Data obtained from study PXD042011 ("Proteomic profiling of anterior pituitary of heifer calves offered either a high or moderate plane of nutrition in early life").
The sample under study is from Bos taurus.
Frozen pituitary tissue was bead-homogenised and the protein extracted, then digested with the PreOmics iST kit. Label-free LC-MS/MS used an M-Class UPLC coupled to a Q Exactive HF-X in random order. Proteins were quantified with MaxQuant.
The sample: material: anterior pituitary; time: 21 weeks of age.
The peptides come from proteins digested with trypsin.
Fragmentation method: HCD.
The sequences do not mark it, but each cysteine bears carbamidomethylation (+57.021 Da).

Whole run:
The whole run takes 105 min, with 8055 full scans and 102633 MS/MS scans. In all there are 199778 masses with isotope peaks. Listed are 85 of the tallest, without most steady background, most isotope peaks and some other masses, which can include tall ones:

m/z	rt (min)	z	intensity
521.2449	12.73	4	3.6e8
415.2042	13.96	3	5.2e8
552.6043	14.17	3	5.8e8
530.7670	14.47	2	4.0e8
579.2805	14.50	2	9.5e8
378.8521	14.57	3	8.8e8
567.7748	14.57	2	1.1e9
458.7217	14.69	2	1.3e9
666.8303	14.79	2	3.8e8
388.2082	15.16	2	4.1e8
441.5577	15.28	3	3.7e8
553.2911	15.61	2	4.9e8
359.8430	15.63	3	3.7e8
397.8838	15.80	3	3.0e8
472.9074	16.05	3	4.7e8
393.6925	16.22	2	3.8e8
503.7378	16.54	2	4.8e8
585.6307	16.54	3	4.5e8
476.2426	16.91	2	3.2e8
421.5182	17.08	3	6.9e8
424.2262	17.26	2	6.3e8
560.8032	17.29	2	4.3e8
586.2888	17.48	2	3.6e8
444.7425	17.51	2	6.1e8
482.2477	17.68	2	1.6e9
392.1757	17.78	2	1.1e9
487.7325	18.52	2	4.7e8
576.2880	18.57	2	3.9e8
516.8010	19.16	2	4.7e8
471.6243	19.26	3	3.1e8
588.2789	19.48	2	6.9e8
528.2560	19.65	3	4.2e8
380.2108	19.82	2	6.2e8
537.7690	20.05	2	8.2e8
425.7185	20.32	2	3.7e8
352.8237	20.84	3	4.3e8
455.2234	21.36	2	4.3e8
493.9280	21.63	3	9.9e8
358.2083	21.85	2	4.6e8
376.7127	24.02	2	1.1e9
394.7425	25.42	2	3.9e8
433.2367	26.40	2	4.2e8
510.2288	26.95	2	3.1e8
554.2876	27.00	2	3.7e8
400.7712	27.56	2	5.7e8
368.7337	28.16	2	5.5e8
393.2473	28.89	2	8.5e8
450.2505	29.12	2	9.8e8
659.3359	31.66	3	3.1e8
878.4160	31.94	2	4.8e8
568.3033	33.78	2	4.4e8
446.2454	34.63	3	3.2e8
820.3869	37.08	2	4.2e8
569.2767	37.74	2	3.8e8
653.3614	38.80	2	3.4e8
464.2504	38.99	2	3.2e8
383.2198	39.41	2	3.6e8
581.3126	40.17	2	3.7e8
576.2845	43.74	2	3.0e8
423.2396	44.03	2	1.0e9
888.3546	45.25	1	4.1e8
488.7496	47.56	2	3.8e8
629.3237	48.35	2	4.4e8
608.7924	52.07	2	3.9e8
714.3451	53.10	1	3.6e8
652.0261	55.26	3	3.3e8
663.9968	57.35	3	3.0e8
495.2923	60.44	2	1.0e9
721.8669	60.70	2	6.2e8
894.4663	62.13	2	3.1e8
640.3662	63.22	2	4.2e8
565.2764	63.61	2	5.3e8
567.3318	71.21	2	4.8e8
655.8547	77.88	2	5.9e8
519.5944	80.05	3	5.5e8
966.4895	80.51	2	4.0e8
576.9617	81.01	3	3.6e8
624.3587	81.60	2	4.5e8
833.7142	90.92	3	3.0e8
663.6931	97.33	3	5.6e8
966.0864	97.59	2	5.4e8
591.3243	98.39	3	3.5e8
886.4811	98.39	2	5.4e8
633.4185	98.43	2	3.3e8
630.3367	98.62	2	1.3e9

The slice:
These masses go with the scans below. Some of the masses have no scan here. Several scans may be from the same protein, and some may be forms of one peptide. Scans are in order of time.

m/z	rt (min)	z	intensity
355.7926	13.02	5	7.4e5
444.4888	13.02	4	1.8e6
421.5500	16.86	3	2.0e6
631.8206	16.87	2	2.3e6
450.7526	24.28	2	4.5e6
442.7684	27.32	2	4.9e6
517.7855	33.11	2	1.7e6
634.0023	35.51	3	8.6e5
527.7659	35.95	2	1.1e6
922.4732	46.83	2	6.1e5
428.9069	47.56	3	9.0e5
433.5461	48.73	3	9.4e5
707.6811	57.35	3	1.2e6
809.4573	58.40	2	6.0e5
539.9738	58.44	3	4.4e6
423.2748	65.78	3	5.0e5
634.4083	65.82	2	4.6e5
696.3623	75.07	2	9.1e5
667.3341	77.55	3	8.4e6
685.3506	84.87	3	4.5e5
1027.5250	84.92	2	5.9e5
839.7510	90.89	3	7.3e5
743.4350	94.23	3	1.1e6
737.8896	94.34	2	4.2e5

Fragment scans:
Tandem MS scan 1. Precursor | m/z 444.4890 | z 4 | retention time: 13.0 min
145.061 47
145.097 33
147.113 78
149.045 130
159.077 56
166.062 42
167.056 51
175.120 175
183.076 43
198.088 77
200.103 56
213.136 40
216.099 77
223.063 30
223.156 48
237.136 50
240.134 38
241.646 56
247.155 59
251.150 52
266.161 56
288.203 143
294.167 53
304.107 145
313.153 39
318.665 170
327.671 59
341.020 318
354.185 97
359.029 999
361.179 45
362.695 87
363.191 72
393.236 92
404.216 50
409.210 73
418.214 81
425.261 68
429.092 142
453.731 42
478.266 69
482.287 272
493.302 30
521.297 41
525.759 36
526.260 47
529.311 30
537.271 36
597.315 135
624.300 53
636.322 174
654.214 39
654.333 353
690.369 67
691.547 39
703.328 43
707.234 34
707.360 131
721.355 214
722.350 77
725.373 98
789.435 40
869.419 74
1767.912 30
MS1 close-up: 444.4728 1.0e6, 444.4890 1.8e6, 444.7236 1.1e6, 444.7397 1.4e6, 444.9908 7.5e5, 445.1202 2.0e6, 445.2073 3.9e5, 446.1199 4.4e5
Peak annotations:
  147.113 y1 +K
  409.210 y3 +FD
  537.271 y4 +Q
  624.300 y5 +S
  721.355 y6 +P
  361.179 y6^2+
  237.136 b2 +VH
  393.236 b3 +R
  789.435 b7
Plausible peptides:
* VHRVPAEHKPSQFDK 90%
Likely also present: HRQVDAQAGSAGDGHLR [z=4] - y1 175.120, y2 288.203, b2 294.167, y3 425.261, y4 482.287, b4 521.297, y5 597.315, b5 636.322, y6 654.333, b6 707.360, y7 725.373, y9 869.419

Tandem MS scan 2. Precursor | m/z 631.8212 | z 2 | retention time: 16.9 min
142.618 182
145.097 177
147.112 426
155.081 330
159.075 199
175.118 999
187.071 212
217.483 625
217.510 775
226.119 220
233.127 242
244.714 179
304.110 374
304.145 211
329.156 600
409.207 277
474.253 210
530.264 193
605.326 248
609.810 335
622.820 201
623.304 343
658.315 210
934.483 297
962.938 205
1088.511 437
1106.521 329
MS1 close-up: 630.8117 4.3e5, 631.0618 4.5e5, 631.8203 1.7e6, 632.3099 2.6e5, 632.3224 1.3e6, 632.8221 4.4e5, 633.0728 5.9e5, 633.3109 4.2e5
Peak annotations:
  175.118 y1 +R
  605.326 y5
  934.483 y8 +TVE
  1106.521 y10 +GD
  329.156 b3 +RGD
  658.315 b6 +TVE
  1088.511 b10
  622.820 prec-H2O^2+
  623.304 prec-NH3^2+
Plausible peptides:
* RGDTVETLSER 90%

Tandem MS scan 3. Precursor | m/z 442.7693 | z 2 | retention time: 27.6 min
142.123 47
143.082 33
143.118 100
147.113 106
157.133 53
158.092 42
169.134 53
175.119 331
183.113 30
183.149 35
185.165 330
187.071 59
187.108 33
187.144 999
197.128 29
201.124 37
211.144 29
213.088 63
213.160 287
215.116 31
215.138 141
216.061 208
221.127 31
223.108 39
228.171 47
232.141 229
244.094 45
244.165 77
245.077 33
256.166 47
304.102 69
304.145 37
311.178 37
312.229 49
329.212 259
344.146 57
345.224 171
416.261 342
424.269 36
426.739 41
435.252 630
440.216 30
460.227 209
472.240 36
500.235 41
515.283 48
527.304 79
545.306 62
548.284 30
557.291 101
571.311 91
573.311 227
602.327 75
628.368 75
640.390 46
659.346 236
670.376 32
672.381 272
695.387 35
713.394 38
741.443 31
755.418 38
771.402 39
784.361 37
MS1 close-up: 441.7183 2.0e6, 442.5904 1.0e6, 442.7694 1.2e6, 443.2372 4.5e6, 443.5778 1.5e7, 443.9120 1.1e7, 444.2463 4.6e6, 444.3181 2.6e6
Peak annotations:
  175.119 y1 +R
  232.141 y2 +G
  460.227 y5 +GNG
  573.311 y6 +I
  672.381 y7 +V
  213.160 b2 +VL
  312.229 b3 +V
  158.092 y1-NH3
  215.116 y2-NH3
  185.165 a2
Plausible peptides:
* VLVIGNGGR 70%
* none of these 30%
Likely also present: VKVDEVGGEALGR [z=3] - b2 228.171, y3 345.224, y4 416.261, y5 545.306, b5 571.311, y6 602.327, y7 659.346, b6 670.376

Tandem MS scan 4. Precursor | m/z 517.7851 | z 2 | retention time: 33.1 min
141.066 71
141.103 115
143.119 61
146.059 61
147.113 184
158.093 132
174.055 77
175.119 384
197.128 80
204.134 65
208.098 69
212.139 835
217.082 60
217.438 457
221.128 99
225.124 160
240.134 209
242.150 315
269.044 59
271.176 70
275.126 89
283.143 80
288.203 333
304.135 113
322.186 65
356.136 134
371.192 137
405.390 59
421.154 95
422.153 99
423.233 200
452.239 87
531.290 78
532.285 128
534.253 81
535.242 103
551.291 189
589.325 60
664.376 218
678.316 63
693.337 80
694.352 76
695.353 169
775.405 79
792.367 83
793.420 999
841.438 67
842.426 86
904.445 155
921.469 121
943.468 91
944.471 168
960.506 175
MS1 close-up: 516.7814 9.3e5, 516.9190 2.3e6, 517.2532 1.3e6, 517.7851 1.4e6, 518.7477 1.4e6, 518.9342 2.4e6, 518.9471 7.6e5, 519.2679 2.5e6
Peak annotations:
  175.119 y1 +R
  322.186 y2 +F
  423.233 y3 +T
  551.291 y4 +Q
  664.376 y5 +I
  793.420 y6 +E
  921.469 y7 +Q
  242.150 b2 +IQ
  371.192 b3 +E
  158.093 y1-NH3
  775.405 y6-H2O
  904.445 y7-NH3
  452.239 y7-H2O^2+
  225.124 b2-NH3
Plausible peptides:
* IQEIQTFR 99%

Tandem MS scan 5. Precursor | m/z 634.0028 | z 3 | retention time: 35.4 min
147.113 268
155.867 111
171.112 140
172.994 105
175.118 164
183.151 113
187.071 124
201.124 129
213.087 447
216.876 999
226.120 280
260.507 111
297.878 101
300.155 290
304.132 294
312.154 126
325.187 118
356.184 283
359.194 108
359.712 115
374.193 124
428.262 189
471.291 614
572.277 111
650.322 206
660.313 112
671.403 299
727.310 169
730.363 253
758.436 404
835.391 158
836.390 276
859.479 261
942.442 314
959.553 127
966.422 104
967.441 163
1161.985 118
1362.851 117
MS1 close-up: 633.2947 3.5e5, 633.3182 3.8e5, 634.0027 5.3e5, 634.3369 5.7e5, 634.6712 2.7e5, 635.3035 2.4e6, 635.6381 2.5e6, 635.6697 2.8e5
Peak annotations:
  147.113 y1 +K
  471.291 y4 +PQV
  671.403 y6 +SL
  758.436 y7 +S
  859.479 y8 +T
  374.193 b3 +HVH
  730.363 b7
  942.442 b9 +PD
  356.184 b3-H2O
  312.154 int(PDV)
  325.187 int(PQV)
Plausible peptides:
* HVHPTSAPDVTSSLPQVK 90%

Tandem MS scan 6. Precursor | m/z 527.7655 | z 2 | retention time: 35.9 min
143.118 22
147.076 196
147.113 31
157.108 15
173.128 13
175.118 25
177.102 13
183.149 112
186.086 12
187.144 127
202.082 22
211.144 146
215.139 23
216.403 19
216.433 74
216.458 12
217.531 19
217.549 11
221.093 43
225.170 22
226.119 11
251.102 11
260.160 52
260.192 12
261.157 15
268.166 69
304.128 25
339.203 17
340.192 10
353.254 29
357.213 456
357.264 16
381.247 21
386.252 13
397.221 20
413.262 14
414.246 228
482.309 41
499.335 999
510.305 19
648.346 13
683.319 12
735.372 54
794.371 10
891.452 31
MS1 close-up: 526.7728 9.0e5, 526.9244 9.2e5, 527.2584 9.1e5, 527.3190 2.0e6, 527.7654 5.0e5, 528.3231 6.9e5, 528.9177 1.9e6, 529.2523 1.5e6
Peak annotations:
  147.113 y1 +K
  260.192 y2 +I
  648.346 y5 +MEQ
  735.372 y6 +S
  891.452 y8 +GV
  221.093 b2 +YG
Plausible peptides:
* YGVSMEQIK 90%

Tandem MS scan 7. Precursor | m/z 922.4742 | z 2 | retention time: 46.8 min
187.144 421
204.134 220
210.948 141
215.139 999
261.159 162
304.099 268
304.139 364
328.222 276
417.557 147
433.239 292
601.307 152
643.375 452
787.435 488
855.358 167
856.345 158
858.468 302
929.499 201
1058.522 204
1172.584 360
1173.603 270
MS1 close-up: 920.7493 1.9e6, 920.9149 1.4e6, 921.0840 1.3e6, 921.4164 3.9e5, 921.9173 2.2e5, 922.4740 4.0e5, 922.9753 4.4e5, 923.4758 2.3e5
Peak annotations:
  204.134 y2 +GK
  433.239 y4 +TQ
  643.375 y6 +PL
  787.435 y8 +GS
  858.468 y9 +A
  929.499 y10 +A
  1172.584 y13 +GGE
  215.139 b2 +TL
  328.222 b3 +L
  601.307 b6 +TGD
  187.144 a2
Plausible peptides:
* TLLTGDAGGEAAGSPLTQGK 99%

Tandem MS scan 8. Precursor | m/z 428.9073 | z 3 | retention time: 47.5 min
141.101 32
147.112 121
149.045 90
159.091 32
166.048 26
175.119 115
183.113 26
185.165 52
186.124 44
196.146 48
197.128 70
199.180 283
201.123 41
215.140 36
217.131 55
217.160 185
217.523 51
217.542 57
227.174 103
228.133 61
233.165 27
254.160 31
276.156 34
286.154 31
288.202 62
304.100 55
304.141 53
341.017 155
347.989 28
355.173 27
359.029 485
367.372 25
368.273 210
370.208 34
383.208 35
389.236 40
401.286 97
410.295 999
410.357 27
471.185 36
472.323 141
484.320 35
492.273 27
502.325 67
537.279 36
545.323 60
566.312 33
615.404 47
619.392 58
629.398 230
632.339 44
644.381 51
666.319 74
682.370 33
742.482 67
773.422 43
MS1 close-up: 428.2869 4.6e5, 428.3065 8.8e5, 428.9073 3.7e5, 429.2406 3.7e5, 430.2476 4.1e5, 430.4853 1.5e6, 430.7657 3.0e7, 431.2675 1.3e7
Peak annotations:
  175.119 y1 +R
  288.202 y2 +L
  401.286 y3 +L
  472.323 y4 +A
  619.392 y5 +F
  254.160 b2 +PR
  537.279 b5 +EPG
  666.319 b6 +E
Plausible peptides:
* PREPGEFALLR 90%

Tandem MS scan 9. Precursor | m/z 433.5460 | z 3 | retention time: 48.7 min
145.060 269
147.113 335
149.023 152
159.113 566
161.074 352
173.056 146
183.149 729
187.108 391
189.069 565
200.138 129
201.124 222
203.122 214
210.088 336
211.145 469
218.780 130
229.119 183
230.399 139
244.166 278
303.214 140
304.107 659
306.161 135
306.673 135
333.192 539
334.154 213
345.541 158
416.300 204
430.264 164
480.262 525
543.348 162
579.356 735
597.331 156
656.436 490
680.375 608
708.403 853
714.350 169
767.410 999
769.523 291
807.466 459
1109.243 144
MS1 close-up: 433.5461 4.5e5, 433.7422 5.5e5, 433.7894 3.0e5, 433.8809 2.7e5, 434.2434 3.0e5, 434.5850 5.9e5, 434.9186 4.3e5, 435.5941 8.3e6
Peak annotations:
  147.113 y1 +K
  303.214 y2 +R
  416.300 y3 +L
  579.356 y4 +Y
  708.403 y5 +E
  807.466 y6 +V
  173.056 b2 +DG
  200.138 y3-NH3^2+
  145.060 a2
Plausible peptides:
* DGMGMVEYLRK 99%

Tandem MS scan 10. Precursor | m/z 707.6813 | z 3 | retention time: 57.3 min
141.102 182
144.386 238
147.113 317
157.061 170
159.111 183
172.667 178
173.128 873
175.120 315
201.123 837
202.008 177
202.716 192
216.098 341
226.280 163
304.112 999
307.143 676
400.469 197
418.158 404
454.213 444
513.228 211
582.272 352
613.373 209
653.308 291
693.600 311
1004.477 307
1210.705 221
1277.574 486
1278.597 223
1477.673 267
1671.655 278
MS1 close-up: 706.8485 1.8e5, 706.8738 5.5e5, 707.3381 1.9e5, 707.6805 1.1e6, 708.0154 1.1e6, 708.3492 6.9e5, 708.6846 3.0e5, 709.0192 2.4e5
Peak annotations:
  147.113 y1 +K
  307.143 y2 +C
  454.213 y3 +F
  582.272 y4 +Q
  653.308 y5 +A
  1004.477 y18^2+
  201.123 b2 +IS
  513.228 b5-H2O
  173.128 a2
  216.098 int(NT)
  418.158 int(SNTD)
Plausible peptides:
* ISNTDISISDHTALAQFCK 90%

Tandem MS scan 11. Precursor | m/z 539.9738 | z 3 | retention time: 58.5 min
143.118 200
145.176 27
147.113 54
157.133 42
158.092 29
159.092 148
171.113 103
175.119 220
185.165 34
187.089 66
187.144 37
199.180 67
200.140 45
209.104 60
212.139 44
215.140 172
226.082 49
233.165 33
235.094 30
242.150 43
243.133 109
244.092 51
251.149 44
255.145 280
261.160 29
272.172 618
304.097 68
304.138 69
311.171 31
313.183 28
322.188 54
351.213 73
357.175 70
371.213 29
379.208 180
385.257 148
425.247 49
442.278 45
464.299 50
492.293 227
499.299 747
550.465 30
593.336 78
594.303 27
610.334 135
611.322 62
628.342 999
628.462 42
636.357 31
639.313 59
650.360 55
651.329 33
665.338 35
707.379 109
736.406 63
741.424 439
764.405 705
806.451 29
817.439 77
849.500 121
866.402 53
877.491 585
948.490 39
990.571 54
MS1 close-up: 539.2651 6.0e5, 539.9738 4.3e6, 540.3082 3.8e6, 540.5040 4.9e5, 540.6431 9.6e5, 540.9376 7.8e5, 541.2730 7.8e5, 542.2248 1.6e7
Peak annotations:
  175.119 y1 +R
  272.172 y2 +P
  385.257 y3 +I
  499.299 y4 +N
  628.342 y5 +E
  741.424 y6 +L
  371.213 y6^2+
  171.113 b2 +AV
  242.150 b3 +A
  379.208 b4 +H
  492.293 b5 +I
  593.336 b6 +T
  650.360 b7 +G
  707.379 b8 +G
  764.405 b9 +G
  877.491 b10 +L
  990.571 b11 +L
  158.092 y1-NH3
  255.145 y2-NH3
  610.334 y5-H2O
  143.118 a2
  351.213 a4
  464.299 a5
  736.406 a9
  187.144 int(IT-CO)
  209.104 int(AH)
  215.140 int(IT)
  226.082 int(EN-H2O)
  243.133 int(LE)
  244.092 int(EN)
  251.149 int(HI)
  322.188 int(AHI)
  357.175 int(LEN)
Plausible peptides:
* AVAHITGGGLLENIPR 99%

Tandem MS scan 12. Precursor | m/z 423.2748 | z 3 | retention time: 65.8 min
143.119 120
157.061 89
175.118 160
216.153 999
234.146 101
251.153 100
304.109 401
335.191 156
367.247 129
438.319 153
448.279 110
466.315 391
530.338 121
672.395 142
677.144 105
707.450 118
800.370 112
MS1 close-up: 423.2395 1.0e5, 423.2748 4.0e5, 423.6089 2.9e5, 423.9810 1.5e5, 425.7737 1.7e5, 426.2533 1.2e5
Peak annotations:
  234.146 y2 +SK
  335.191 y3 +T
  448.279 y4 +I
  367.247 b3 +RPL
  466.315 b4 +V
  672.395 y6-NH3
  438.319 a4
Plausible peptides:
* RPLVLQLITSK 99%

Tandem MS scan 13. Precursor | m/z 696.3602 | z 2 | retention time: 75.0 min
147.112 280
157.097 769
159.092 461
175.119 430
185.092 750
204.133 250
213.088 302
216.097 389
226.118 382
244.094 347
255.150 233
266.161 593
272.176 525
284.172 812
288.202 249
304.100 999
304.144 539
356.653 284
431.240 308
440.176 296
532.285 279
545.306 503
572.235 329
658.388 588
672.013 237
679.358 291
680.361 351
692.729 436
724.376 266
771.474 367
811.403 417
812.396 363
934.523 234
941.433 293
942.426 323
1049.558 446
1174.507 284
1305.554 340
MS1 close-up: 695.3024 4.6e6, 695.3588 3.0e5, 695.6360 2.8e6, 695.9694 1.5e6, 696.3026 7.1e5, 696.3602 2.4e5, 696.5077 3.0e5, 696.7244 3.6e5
Peak annotations:
  175.119 y1 +R
  288.202 y2 +L
  545.306 y4 +QE
  658.388 y5 +I
  771.474 y6 +L
  934.523 y7 +Y
  1049.558 y8 +D
  244.094 b2 +EN
  440.176 b4-H2O
  216.097 a2
Plausible peptides:
* ENVDYLIQELR 99%
Likely also present: PSQMEHAMETMMFTFHK [z=3] - y1 147.112, b2 185.092, y2 284.172, y3 431.240, y4 532.285, y5 679.358, y7 941.433

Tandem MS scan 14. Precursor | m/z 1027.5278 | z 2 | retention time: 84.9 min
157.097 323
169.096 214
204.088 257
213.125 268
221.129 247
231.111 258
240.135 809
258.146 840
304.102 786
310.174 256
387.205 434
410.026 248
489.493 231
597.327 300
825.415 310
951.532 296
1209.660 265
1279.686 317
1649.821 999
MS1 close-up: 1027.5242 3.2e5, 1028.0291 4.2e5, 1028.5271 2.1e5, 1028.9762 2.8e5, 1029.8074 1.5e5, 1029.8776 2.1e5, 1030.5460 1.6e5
Peak annotations:
  310.174 y2 +YK
  597.327 y5 +SSL
  951.532 y8 +QLI
  1279.686 y11 +AQE
  1649.821 y15
  825.415 y15^2+
  157.097 b2 +GV
  258.146 b3 +T
  240.135 b3-H2O
  387.205 b4-H2O
Plausible peptides:
* GVTFPSGEAQEQLISSLYK 90%

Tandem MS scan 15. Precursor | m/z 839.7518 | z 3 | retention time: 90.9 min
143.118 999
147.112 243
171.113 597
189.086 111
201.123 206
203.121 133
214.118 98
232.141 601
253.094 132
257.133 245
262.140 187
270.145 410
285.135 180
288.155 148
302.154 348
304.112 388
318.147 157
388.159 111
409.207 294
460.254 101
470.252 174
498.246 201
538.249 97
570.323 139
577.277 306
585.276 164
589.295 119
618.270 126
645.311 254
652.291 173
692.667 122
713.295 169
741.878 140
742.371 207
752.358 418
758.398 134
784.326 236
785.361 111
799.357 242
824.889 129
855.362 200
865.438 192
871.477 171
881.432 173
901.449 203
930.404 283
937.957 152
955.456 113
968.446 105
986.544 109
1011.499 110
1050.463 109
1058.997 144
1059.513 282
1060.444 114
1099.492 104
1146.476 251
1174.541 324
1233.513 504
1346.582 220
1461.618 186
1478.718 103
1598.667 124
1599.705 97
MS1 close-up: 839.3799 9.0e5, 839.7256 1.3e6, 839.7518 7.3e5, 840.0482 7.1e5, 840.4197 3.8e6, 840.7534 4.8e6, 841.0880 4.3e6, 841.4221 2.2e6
Peak annotations:
  147.112 y1 +K
  409.207 y3 +DF
  713.295 y6 +GSC
  784.326 y7 +A
  855.362 y8 +A
  968.446 y9 +L
  1478.718 y14
  901.449 y16^2+ +WH
  1058.997 y19^2+ +SLD
  189.086 b2 +ST
  288.155 b3 +V
  270.145 b3-H2O
  470.252 b5-H2O
Plausible peptides:
* STVLSLDWHPNSVLLAAGSCDFK 98%
Likely also present: VNFHFILFNNVDGHLYELDGR [z=3] - b2 214.118, y2 232.141, b4 498.246, y5 589.295, b5 645.311, y6 752.358, b6 758.398, y7 865.438, b7 871.477, y9 1059.513, y10 1174.541

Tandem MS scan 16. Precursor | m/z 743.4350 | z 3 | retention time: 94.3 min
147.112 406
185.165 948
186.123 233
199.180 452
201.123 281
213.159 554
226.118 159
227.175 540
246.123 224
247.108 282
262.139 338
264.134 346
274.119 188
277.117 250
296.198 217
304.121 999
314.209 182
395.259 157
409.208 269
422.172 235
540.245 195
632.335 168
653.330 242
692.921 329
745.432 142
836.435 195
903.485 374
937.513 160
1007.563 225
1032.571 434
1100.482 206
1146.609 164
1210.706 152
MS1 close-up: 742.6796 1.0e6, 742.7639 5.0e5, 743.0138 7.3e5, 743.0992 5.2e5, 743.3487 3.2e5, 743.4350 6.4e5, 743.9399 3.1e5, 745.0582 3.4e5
Peak annotations:
  147.112 y1 +K
  632.335 y5
  903.485 y8 +SAL
  1007.563 y18^2+
  213.159 b2 +VL
  314.209 b3 +T
  1210.706 b11
  296.198 b3-H2O
  395.259 b4-H2O
  185.165 a2
Plausible peptides:
* VLTVTAIRENLISALEEARK as its M+2 isotope 90%

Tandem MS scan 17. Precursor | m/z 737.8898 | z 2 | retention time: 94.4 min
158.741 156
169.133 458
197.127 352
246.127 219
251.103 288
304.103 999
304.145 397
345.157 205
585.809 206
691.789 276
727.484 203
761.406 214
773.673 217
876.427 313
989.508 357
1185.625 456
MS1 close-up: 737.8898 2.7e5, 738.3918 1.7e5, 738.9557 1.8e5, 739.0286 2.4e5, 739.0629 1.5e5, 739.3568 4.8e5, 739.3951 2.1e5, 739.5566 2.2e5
Peak annotations:
  761.406 y6
  876.427 y7 +D
  989.508 y8 +L
  1185.625 y10 +PV
Plausible peptides:
* AAFPVLDMVDLQR 90%

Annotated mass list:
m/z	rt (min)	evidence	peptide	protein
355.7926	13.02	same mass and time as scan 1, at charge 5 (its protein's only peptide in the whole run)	VHRVPAEHKPSQFDK	FAM162B (rests on one peptide)
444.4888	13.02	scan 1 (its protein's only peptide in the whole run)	VHRVPAEHKPSQFDK	FAM162B (rests on one peptide)
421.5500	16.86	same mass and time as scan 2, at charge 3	RGDTVETLSER	GART
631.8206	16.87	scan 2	RGDTVETLSER	GART
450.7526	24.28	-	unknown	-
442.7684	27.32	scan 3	VLVIGNGGR (uncertain)	GART, if the peptide is right
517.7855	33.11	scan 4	IQEIQTFR	CAP2
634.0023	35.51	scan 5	HVHPTSAPDVTSSLPQVK	M-RIP
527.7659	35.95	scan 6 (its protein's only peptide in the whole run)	YGVSMEQIK	LYSMD2 (rests on one peptide)
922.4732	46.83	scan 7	TLLTGDAGGEAAGSPLTQGK	M-RIP
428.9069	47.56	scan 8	PREPGEFALLR	B4GAT1
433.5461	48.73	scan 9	DGMGMVEYLRK	SRSF9
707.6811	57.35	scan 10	ISNTDISISDHTALAQFCK	GART
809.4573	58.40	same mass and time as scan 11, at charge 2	AVAHITGGGLLENIPR	GART
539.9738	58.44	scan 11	AVAHITGGGLLENIPR	GART
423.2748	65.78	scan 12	RPLVLQLITSK	a variant or close relative of DNM2
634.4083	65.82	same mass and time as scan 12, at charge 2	RPLVLQLITSK	a variant or close relative of DNM2
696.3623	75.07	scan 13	ENVDYLIQELR	VPS45
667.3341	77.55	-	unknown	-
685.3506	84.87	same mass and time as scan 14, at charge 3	GVTFPSGEAQEQLISSLYK	-
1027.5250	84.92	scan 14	GVTFPSGEAQEQLISSLYK	-
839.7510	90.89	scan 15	STVLSLDWHPNSVLLAAGSCDFK	ARPC1B
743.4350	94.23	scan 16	VLTVTAIRENLISALEEARK as its M+2 isotope	GART
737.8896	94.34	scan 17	AAFPVLDMVDLQR	HDHD5

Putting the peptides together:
- Scans 2, 10, 11 and 16: 4 peptides of Trifunctional purine biosynthetic protein adenosine-3 (GART, Q59A32). These scans cover residues 45-63, 386-405, 677-692 and 965-975 of its 1010 residues. Scan 3 may belong here too.
- Scans 5 and 7: 2 peptides of Myosin phosphatase Rho-interacting protein (M-RIP, A7Z032). These scans cover residues 473-490 and 859-878 of its 1006 residues.